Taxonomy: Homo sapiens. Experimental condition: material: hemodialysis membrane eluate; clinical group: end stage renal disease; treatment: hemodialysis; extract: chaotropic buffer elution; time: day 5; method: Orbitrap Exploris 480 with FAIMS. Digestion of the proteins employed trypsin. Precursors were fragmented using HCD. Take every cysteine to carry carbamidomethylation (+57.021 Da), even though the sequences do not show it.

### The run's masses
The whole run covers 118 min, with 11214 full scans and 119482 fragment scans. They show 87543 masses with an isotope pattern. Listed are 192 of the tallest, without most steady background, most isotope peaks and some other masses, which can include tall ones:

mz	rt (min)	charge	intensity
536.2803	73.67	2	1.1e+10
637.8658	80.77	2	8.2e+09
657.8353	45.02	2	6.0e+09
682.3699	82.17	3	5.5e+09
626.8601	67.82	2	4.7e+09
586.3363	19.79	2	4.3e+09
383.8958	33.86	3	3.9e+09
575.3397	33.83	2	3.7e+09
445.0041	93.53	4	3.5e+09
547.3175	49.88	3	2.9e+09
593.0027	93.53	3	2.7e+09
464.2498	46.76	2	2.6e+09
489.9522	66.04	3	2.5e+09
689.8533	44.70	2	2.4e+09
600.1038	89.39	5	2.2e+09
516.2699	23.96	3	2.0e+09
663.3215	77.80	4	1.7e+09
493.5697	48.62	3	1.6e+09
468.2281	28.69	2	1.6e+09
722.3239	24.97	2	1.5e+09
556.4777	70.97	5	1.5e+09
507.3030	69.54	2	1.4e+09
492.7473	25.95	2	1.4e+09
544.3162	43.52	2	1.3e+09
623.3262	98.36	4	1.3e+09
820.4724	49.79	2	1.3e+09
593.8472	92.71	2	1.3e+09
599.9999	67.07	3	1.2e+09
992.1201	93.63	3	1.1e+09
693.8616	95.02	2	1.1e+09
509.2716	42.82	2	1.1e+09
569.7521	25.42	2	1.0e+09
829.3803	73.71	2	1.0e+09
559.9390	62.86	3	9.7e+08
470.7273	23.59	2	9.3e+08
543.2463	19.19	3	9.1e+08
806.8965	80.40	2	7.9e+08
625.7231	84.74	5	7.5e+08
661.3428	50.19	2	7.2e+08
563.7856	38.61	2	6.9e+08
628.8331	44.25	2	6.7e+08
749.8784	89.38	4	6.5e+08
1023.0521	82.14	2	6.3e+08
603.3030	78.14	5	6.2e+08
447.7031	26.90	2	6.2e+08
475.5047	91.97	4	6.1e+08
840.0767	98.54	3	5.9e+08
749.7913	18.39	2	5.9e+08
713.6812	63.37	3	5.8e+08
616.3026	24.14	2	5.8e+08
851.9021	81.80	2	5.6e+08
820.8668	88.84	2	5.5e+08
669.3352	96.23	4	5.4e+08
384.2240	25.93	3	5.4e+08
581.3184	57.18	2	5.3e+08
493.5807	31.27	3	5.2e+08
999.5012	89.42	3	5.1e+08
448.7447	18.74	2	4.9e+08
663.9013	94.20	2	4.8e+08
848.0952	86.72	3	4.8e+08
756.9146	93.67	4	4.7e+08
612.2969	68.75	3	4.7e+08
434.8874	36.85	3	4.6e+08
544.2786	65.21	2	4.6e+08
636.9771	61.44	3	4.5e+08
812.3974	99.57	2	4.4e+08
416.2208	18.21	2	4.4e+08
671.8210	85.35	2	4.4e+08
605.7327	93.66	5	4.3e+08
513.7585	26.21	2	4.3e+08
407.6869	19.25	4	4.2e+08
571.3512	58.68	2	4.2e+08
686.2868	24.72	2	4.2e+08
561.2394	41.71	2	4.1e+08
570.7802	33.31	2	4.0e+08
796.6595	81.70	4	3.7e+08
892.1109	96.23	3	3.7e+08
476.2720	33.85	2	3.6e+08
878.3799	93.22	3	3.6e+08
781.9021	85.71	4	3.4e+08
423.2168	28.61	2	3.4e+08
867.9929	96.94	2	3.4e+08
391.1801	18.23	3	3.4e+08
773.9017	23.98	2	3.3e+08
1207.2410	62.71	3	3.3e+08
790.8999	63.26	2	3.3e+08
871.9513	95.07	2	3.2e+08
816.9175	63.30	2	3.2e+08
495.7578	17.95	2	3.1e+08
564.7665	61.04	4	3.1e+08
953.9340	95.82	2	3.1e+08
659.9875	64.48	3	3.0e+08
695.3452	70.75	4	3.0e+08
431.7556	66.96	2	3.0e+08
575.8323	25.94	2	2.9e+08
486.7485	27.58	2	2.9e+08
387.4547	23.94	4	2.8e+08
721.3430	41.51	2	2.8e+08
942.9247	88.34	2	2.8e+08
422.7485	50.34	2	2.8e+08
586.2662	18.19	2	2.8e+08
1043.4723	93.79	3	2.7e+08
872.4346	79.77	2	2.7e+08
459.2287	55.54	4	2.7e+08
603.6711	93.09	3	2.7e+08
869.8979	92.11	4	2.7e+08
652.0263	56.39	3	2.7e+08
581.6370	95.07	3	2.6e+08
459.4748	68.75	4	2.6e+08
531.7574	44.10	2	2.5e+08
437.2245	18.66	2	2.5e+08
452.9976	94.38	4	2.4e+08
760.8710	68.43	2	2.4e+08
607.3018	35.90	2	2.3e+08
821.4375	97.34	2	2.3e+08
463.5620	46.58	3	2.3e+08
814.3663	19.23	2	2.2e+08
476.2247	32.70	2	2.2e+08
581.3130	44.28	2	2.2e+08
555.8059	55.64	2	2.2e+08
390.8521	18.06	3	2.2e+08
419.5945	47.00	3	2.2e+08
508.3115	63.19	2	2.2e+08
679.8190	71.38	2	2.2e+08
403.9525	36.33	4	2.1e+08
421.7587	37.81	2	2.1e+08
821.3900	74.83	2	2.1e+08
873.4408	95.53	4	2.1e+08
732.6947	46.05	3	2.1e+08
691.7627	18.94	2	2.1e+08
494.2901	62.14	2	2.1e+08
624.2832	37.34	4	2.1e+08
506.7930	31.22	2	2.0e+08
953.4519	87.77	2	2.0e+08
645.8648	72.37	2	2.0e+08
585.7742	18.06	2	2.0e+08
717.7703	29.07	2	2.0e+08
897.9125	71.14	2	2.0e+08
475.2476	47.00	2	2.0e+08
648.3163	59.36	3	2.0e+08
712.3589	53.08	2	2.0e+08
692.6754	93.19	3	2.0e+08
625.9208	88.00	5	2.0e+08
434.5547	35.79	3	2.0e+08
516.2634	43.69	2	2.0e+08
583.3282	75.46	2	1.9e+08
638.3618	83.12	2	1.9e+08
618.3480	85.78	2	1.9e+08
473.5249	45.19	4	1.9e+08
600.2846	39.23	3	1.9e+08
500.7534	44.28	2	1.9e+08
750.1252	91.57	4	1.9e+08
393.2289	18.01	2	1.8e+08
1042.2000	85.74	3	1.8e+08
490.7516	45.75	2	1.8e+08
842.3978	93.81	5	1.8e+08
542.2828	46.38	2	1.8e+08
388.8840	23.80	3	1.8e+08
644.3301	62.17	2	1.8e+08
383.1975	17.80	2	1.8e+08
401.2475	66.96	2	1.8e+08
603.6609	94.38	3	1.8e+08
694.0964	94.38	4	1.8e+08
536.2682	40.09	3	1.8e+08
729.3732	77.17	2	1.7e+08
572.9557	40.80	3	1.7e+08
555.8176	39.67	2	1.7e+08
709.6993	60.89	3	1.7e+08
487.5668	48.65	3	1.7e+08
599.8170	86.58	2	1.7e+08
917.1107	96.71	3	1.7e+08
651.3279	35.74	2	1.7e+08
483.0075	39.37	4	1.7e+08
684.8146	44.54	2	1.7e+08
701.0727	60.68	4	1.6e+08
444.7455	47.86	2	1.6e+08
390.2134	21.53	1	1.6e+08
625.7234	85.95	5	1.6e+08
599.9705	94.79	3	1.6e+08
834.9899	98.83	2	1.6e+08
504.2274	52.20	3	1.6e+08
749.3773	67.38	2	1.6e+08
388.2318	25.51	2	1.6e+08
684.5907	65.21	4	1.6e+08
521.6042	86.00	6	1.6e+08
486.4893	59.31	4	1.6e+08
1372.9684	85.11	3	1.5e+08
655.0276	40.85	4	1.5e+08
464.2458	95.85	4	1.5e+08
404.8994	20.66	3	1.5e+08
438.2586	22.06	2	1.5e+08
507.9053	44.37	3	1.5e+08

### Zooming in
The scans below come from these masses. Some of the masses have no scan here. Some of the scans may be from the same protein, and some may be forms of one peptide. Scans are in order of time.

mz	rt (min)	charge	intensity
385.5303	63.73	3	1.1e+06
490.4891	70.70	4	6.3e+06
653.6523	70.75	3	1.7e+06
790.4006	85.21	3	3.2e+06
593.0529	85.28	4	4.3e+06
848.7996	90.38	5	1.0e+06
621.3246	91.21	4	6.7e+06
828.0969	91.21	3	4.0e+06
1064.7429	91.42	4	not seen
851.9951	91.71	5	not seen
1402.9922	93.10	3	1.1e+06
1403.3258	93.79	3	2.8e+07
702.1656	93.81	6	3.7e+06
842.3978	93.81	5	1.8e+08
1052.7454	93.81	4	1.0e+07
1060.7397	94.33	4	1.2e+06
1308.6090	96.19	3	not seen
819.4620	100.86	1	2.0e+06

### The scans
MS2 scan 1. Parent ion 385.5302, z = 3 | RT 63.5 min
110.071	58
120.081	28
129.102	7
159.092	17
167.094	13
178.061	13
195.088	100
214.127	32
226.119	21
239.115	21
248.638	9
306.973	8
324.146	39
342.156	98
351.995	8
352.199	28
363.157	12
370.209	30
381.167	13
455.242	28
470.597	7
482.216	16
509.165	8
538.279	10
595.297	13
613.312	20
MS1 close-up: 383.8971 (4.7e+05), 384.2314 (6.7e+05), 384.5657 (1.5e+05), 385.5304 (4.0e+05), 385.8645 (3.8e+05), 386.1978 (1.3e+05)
Assignments:
370.209 y3
613.312 y5
195.088 b2
342.156 b3
455.242 b4
352.199 y3-H2O
538.279 y4-H2O
595.297 y5-H2O
324.146 b3-H2O
167.094 a2
239.115 internal-HT
381.167 internal-GWH
482.216 internal-GWHT
110.071 Imm-H
120.081 Imm-F
159.092 Imm-W
Possible sequences:
- GHFLSGWHTI 0.99

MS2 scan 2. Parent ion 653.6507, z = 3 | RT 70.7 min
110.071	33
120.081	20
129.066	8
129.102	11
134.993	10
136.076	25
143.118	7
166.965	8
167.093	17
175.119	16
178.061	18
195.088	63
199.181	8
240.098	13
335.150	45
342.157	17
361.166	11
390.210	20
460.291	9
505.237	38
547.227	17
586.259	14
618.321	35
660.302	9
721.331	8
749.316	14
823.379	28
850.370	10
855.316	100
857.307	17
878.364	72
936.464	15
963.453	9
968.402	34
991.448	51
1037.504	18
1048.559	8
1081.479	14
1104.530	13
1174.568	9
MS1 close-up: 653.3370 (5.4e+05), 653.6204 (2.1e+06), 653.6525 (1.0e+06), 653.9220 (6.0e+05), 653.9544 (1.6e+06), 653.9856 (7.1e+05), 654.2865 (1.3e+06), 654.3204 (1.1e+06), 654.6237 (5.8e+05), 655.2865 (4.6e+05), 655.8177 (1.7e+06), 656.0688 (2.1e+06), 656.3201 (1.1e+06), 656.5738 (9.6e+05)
Relative to scan 1, the neutral mass is about 804.36 Da heavier. The peaks in common include scan 1's b2 and b3. Moved by the same mass: that scan's y3 to 1174.568 (y9 here).
Assignments:
175.119 y1
335.150 y2
547.227 y4
823.379 y6
936.464 y7
1037.504 y8
1174.568 y9
195.088 b2
342.157 b3
167.093 a2
110.071 Imm-H
120.081 Imm-F
136.076 Imm-Y
Possible sequences:
- GHFLSGWHTIYLPDCR 0.99

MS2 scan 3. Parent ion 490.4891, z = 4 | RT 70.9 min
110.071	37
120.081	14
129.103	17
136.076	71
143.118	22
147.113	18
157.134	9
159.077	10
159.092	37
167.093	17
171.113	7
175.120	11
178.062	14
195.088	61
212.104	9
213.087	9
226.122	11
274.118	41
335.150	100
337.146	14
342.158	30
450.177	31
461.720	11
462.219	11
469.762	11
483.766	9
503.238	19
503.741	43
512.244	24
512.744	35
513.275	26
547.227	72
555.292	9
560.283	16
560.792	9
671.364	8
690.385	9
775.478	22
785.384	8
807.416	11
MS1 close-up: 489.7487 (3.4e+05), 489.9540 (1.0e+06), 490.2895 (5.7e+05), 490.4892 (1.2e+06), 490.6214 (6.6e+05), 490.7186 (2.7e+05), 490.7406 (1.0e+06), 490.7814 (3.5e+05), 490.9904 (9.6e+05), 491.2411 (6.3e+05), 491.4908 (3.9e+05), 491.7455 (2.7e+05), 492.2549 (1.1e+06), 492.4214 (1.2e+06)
The same neutral mass as scan 2, in a different charge state and at about the same time. Shared peaks include that scan's b2, b3, y1, y2 and y4.
Assignments:
175.120 y1
335.150 y2
450.177 y3
547.227 y4
274.118 y4++
195.088 b2
342.158 b3
785.384 b7
461.720 b8++
512.244 b9++
503.238 b9-H2O++
167.093 a2
213.087 internal-PD
110.071 Imm-H
120.081 Imm-F
136.076 Imm-Y
159.092 Imm-W
462.219 b8++ iso1
Possible sequences:
- GHFLSGWHTIYLPDCR 0.99

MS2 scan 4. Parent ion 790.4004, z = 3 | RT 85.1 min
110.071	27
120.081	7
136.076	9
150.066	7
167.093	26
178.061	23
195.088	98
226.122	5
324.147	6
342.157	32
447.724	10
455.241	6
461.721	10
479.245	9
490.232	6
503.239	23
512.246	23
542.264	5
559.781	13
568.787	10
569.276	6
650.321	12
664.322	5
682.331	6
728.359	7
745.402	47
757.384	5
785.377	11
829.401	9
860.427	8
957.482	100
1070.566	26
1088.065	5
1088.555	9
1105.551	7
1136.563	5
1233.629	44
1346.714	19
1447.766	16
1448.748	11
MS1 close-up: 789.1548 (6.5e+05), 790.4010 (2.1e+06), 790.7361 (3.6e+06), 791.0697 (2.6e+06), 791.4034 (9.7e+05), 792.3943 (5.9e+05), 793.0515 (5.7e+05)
Compared with scan 2, this peptide measures about 410.25 Da heavier. Shared peaks include scan 2's b2 and b3. Moved by the same mass: that scan's y2 to 745.402 (y6 here), y4 to 957.482 (y8 here), y6 to 1233.629 (y10 here), y7 to 1346.714 (y11 here), y8 to 1447.766 (y12 here).
Assignments:
745.402 y6
860.427 y7
957.482 y8
479.245 y8++
1070.566 y9
1233.629 y10
1346.714 y11
1447.766 y12
1088.065 y18++
195.088 b2
342.157 b3
455.241 b4
785.377 b7
461.721 b8++
512.246 b9++
1136.563 b10
568.787 b10++
650.321 b11++
324.147 b3-H2O
503.239 b9-H2O++
559.781 b10-H2O++
167.093 a2
757.384 a7
110.071 Imm-H
120.081 Imm-F
136.076 Imm-Y
Possible sequences:
- GHFLSGWHTIYLPDCRPLTV 0.99

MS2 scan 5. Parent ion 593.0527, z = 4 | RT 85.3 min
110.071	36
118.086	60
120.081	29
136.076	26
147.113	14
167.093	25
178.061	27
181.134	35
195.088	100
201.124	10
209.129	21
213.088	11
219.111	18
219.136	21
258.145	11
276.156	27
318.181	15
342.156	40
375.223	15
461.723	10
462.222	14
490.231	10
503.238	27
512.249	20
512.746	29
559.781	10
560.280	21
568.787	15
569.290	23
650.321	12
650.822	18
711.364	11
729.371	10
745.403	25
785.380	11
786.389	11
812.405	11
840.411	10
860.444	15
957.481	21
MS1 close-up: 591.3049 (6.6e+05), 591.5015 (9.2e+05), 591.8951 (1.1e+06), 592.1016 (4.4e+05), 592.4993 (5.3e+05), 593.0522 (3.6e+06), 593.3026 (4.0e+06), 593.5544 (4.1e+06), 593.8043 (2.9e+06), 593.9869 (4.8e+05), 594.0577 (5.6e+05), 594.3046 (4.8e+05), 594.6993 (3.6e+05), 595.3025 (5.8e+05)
Same neutral mass as scan 4, at another charge and at about the same time. Recurring here: scan 4's b7, b8++, b9++, b10++, b11++, y6, y7 and y8.
Assignments:
118.086 y1
219.136 y2
745.403 y6
860.444 y7
957.481 y8
195.088 b2
342.156 b3
785.380 b7
461.723 b8++
512.249 b9++
568.787 b10++
650.321 b11++
201.124 y2-H2O
503.238 b9-H2O++
559.781 b10-H2O++
167.093 a2
213.088 internal-PD
258.145 internal-LSG
110.071 Imm-H
120.081 Imm-F
136.076 Imm-Y
650.822 b11++ iso1
Possible sequences:
- GHFLSGWHTIYLPDCRPLTV 0.99

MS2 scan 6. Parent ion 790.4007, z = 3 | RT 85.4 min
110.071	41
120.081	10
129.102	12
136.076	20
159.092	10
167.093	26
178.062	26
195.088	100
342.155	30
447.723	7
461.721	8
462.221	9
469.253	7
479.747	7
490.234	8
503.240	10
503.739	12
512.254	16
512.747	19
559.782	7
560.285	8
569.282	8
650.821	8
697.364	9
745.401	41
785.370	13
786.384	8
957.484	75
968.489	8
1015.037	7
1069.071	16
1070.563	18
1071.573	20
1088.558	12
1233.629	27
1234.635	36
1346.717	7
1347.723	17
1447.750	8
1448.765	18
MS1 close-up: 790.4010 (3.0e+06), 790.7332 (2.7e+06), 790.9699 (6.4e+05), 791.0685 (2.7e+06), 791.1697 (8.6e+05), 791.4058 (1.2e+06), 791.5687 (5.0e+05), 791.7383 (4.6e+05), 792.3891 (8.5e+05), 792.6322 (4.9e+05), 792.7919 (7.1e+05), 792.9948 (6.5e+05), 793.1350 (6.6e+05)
Same precursor as scan 4 and at about the same time. The peaks in common include that scan's b7, b8++, y6, y8, y9, y10, y11 and y12.
Assignments:
745.401 y6
957.484 y8
1070.563 y9
1233.629 y10
1346.717 y11
1447.750 y12
195.088 b2
342.155 b3
785.370 b7
461.721 b8++
503.240 b9-H2O++
559.782 b10-H2O++
167.093 a2
110.071 Imm-H
120.081 Imm-F
136.076 Imm-Y
159.092 Imm-W
462.221 b8++ iso1
503.739 b9-H2O++ iso1
560.285 b10-H2O++ iso1
1071.573 y9 iso1
1234.635 y10 iso1
Possible sequences:
- GHFLSGWHTIYLPDCRPLTV 0.90

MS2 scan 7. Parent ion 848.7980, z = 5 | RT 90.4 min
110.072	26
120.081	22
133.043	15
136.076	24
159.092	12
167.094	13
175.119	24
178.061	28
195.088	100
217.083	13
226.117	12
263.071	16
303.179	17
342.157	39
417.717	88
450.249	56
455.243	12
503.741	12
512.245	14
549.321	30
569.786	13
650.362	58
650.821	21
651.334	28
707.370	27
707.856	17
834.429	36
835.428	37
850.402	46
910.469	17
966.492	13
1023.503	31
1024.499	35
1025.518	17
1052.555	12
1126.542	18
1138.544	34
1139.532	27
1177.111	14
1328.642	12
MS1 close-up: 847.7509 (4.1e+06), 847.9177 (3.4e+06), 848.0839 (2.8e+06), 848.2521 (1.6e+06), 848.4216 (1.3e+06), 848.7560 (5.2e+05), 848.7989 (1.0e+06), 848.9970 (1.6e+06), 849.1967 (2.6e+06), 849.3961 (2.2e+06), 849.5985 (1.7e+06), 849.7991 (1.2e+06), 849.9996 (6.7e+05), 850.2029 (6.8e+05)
Assignments:
175.119 y1
303.179 y2
450.249 y3
549.321 y4
650.362 y5
966.492 y8
1023.503 y9
1138.544 y10
195.088 b2
342.157 b3
455.243 b4
512.245 b9++
1126.542 b19++
834.429 y6-H2O
417.717 y6-H2O++
503.741 y9-NH3++
167.094 a2
217.083 internal-DT
263.071 internal-DM(ox)
110.072 Imm-H
120.081 Imm-F
133.043 Imm-C(cam)
136.076 Imm-Y
159.092 Imm-W
835.428 y6-H2O iso1
1024.499 y9 iso1
Possible sequences:
- GHFLSGWHTIYLPDCRPLTVLCDM(ox)DTDGGGW(ox)TVFQR 0.35

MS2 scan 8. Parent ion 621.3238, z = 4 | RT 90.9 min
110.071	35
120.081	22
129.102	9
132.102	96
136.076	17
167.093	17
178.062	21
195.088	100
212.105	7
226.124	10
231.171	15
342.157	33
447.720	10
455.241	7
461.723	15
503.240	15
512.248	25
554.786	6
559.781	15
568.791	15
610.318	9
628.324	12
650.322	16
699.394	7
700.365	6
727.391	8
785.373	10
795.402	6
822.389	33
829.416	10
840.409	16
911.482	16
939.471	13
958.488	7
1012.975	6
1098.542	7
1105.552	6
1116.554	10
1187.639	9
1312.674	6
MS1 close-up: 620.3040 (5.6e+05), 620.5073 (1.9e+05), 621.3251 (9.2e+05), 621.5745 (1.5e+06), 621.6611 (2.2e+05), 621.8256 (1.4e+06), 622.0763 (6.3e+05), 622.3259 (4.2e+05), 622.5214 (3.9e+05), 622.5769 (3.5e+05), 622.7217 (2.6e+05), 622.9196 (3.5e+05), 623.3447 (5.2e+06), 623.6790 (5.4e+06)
Relative to scan 5, the neutral mass is about 113.08 Da heavier. Recurring here: scan 5's b2, b3, b7, b8++, b9++, b10++ and b11++. Moved by the same mass: that scan's y1 to 231.171 (y2 here).
Assignments:
132.102 y1
231.171 y2
195.088 b2
342.157 b3
455.241 b4
785.373 b7
461.723 b8++
512.248 b9++
568.791 b10++
650.322 b11++
503.240 b9-H2O++
559.781 b10-H2O++
167.093 a2
110.071 Imm-H
120.081 Imm-F
136.076 Imm-Y
Possible sequences:
- GHFLSGWHTIYLPDCRPLTVL 0.99

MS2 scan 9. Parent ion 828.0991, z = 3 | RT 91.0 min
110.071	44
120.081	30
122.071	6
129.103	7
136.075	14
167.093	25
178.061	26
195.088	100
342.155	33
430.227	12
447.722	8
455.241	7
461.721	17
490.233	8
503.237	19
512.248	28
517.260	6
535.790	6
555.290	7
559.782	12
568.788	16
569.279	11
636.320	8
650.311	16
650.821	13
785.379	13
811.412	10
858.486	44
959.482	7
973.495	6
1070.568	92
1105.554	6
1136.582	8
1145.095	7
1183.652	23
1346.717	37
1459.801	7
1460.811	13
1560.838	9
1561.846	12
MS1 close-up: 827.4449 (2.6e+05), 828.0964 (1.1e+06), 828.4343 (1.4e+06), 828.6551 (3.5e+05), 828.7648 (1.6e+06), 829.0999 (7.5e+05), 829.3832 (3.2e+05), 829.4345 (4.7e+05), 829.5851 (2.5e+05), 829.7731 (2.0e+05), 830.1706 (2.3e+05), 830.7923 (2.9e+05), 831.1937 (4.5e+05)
The same neutral mass as scan 8, at another charge and at about the same time. The peaks in common include scan 8's b2, b3, b4, b7, b8++, b9++, b10++ and b11++.
Assignments:
858.486 y7
1070.568 y9
535.790 y9++
1183.652 y10
1346.717 y11
1459.801 y12
1560.838 y13
195.088 b2
342.155 b3
455.241 b4
785.379 b7
461.721 b8++
512.248 b9++
1136.582 b10
568.788 b10++
650.311 b11++
503.237 b9-H2O++
559.782 b10-H2O++
167.093 a2
110.071 Imm-H
120.081 Imm-F
136.075 Imm-Y
1561.846 y13 iso1
Possible sequences:
- GHFLSGWHTIYLPDCRPLTVL 0.99

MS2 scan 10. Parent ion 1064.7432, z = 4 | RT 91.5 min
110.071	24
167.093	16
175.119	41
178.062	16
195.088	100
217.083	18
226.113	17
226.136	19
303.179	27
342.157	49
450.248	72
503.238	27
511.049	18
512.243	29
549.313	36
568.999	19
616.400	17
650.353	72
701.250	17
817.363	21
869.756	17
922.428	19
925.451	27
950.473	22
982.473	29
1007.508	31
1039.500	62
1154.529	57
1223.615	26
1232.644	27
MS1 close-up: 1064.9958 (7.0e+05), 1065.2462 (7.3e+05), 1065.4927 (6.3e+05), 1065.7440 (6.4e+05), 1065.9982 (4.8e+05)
Assignments:
175.119 y1
303.179 y2
450.248 y3
549.313 y4
650.353 y5
925.451 y7
982.473 y8
1039.500 y9
1154.529 y10
195.088 b2
342.157 b3
922.428 b8
512.243 b9++
1232.644 b21++
503.238 b9-H2O++
1223.615 b21-H2O++
167.093 a2
217.083 internal-DT
110.071 Imm-H
Possible sequences:
- GHFLSGWHTIYLPDCRPLTVLCDM(ox)DTDGGGW(diox)TVFQR 0.35

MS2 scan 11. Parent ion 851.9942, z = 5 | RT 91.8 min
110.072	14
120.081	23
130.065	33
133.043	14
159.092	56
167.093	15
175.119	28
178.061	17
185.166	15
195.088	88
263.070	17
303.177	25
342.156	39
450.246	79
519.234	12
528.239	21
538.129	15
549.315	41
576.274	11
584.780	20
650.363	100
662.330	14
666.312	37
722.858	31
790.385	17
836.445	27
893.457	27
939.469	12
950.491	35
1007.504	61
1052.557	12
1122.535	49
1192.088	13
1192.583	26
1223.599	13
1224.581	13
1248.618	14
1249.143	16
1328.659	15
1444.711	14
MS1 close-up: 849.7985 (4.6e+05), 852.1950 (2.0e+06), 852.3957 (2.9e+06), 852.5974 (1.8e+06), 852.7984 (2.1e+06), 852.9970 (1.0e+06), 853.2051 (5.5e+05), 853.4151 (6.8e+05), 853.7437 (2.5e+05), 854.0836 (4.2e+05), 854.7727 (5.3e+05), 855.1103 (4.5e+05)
Compared with scan 2, this peptide measures about 2297.00 Da heavier. The peaks in common include that scan's b2, b3 and y1.
Assignments:
175.119 y1
303.177 y2
450.246 y3
549.315 y4
650.363 y5
836.445 y6
893.457 y7
950.491 y8
1007.504 y9
1122.535 y10
195.088 b2
342.156 b3
528.239 b9++
584.780 b10++
666.312 b11++
1444.711 b12
722.858 b12++
1192.088 b20++
1248.618 b21++
1328.659 b22++
519.234 b9-H2O++
167.093 a2
263.070 internal-DM(ox)
538.129 internal-CDM(ox)D
110.072 Imm-H
120.081 Imm-F
133.043 Imm-C(cam)
159.092 Imm-W
1192.583 b20++ iso1
Possible sequences:
- GHFLSGW(diox)HTIYLPDCRPLTVLCDM(ox)DTDGGGWTVFQR 0.80

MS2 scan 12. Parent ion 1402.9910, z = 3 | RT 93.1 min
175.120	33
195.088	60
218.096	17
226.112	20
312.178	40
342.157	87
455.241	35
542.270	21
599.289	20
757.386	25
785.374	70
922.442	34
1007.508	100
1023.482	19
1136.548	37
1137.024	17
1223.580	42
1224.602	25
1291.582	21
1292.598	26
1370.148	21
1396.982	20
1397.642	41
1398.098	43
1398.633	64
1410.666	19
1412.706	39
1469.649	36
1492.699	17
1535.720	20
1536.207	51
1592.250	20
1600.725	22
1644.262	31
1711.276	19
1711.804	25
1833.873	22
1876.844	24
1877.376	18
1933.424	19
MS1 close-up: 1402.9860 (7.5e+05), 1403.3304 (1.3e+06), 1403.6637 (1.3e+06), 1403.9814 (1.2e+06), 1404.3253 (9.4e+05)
Assignments: none
Possible sequences: no confident match

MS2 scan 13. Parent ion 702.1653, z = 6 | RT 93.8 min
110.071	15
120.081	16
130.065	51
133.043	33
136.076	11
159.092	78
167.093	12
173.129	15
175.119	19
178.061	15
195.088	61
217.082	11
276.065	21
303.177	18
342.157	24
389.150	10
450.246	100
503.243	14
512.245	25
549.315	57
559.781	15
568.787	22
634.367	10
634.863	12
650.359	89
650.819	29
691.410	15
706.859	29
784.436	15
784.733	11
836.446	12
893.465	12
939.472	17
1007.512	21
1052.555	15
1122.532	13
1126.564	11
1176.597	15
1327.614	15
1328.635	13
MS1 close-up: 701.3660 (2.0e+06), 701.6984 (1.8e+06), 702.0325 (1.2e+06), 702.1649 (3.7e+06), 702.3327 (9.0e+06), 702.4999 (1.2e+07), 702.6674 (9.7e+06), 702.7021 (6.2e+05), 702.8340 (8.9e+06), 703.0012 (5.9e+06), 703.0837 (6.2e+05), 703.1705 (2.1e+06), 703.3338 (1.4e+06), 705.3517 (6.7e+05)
Compared with scan 9, the neutral mass is about 1725.67 Da heavier. Shared peaks include that scan's b2, b3, b9++ and b10++.
Assignments:
175.119 y1
303.177 y2
450.246 y3
549.315 y4
650.359 y5
836.446 y6
893.465 y7
1007.512 y9
1122.532 y10
195.088 b2
342.157 b3
512.245 b9++
568.787 b10++
706.859 b12++
1126.564 b19++
503.243 b9-H2O++
559.781 b10-H2O++
167.093 a2
217.082 internal-DT
276.065 internal-DC
389.150 internal-LCD
110.071 Imm-H
120.081 Imm-F
133.043 Imm-C(cam)
136.076 Imm-Y
159.092 Imm-W
Possible sequences:
- GHFLSGWHTIYLPDCRPLTVLCDMDTDGGGWTVFQR 0.90

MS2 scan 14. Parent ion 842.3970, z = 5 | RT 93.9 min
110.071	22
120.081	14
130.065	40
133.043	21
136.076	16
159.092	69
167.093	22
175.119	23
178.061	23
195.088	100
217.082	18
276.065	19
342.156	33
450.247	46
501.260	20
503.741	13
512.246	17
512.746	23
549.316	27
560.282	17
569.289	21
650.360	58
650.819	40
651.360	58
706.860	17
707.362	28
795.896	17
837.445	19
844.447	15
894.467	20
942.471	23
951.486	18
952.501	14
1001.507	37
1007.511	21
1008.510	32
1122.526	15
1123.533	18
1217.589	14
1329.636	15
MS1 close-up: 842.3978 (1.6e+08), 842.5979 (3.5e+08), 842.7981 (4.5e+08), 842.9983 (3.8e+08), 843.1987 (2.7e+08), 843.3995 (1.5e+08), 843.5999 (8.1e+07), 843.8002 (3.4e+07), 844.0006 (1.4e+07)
The same neutral mass as scan 13, in a different charge state and at about the same time. The peaks in common include that scan's b9++, b12++, y1, y3, y4, y5, y9 and y10.
Assignments:
175.119 y1
450.247 y3
549.316 y4
650.360 y5
1007.511 y9
1122.526 y10
195.088 b2
342.156 b3
512.246 b9++
706.860 b12++
167.093 a2
217.082 internal-DT
276.065 internal-DC
110.071 Imm-H
120.081 Imm-F
133.043 Imm-C(cam)
136.076 Imm-Y
159.092 Imm-W
707.362 b12++ iso1
1123.533 y10 iso1
Possible sequences:
- GHFLSGWHTIYLPDCRPLTVLCDMDTDGGGWTVFQR 0.90

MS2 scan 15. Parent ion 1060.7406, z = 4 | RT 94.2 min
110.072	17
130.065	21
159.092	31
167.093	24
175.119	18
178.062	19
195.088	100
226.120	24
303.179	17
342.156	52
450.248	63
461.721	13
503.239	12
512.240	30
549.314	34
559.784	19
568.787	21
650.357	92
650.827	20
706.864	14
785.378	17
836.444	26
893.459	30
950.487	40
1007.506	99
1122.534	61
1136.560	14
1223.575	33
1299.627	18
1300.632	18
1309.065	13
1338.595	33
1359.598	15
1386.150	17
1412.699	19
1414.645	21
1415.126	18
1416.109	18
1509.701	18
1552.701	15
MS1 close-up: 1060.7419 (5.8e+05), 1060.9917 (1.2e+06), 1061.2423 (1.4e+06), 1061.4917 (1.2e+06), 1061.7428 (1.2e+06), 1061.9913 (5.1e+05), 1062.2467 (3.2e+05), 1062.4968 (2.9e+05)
Assignments:
175.119 y1
303.179 y2
450.248 y3
549.314 y4
650.357 y5
836.444 y6
893.459 y7
950.487 y8
1007.506 y9
1122.534 y10
1223.575 y11
1338.595 y12
1414.645 y24++
1552.701 y26++
195.088 b2
342.156 b3
785.378 b7
461.721 b8++
512.240 b9++
1136.560 b10
568.787 b10++
1299.627 b11
1412.699 b12
706.864 b12++
503.239 b9-H2O++
559.784 b10-H2O++
167.093 a2
110.072 Imm-H
159.092 Imm-W
1300.632 b11 iso1
Possible sequences:
- GHFLSGWHTIYLP(ox)DCRPLTVLCDM(ox)DTDGGGWTVFQR 0.25
- GHFLSGWHTIYLPDCRP(ox)LTVLCDM(ox)DTDGGGWTVFQR 0.25
- GHFLSGWHTIYLP(ox)DCRP(ox)LTVLCDMDTDGGGWTVFQR 0.15
The doubt is over which residue is modified.

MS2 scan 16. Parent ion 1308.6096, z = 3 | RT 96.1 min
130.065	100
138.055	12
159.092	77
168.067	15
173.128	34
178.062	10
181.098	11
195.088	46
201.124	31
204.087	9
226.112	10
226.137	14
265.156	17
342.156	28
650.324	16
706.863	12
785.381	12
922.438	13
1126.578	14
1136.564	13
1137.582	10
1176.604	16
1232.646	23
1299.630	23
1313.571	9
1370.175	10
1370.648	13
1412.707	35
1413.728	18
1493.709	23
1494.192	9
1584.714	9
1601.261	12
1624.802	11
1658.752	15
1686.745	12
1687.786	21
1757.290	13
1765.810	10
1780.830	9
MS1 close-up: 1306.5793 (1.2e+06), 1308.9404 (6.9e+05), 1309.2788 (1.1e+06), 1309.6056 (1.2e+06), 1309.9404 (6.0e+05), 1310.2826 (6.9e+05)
Compared with scan 13, the neutral mass is about 284.14 Da lighter. Shared peaks include scan 13's b2, b3, b12++ and b19++.
Assignments:
265.156 y2
195.088 b2
342.156 b3
785.381 b7
922.438 b8
1136.564 b10
1299.630 b11
650.324 b11++
1412.707 b12
706.863 b12++
1624.802 b14
1126.578 b19++
1232.646 b21++
1370.175 b23++
1601.261 b27++
1686.745 b30++
173.128 internal-LS-CO
201.124 internal-LS
159.092 Imm-W
Possible sequences:
- GHFLSGWHTIYLPDCRPLTVLCDMDTDGGGWTVF 0.90

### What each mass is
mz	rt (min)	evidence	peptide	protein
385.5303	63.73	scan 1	GHFLSGWHTI	FCN2
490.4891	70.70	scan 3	GHFLSGWHTIYLPDCR	FCN2
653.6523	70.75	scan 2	GHFLSGWHTIYLPDCR	FCN2
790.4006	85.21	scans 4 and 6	GHFLSGWHTIYLPDCRPLTV	FCN2
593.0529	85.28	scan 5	GHFLSGWHTIYLPDCRPLTV	FCN2
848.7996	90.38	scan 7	GHFLSGWHTIYLPDCRPLTVLCDM(ox)DTDGGGW(ox)TVFQR (only a guess)	FCN2, if the peptide is right
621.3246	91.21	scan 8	GHFLSGWHTIYLPDCRPLTVL	FCN2
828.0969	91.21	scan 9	GHFLSGWHTIYLPDCRPLTVL	FCN2
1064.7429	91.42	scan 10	GHFLSGWHTIYLPDCRPLTVLCDM(ox)DTDGGGW(diox)TVFQR (only a guess)	FCN2, if the peptide is right
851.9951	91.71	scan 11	GHFLSGW(diox)HTIYLPDCRPLTVLCDM(ox)DTDGGGWTVFQR (uncertain)	FCN2, if the peptide is right
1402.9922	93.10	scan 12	unlabelled	-
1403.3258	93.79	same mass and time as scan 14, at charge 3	GHFLSGWHTIYLPDCRPLTVLCDMDTDGGGWTVFQR	FCN2
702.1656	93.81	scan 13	GHFLSGWHTIYLPDCRPLTVLCDMDTDGGGWTVFQR	FCN2
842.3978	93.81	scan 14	GHFLSGWHTIYLPDCRPLTVLCDMDTDGGGWTVFQR	FCN2
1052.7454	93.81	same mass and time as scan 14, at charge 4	GHFLSGWHTIYLPDCRPLTVLCDMDTDGGGWTVFQR	FCN2
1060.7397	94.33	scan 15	GHFLSGWHTIYLP(ox)DCRPLTVLCDM(ox)DTDGGGWTVFQR (only a guess)	FCN2, if the peptide is right
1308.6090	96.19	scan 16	GHFLSGWHTIYLPDCRPLTVLCDMDTDGGGWTVF	FCN2
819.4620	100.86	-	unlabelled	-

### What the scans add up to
- Scans 1, 2, 3, 4, 5, 6, 8, 9, 13, 14 and 16: 6 peptides of Ficolin-2 (FCN2, Q15485). These scans cover residues 112-147 of its 313 residues. Scans 7, 10, 11 and 15 may belong here too.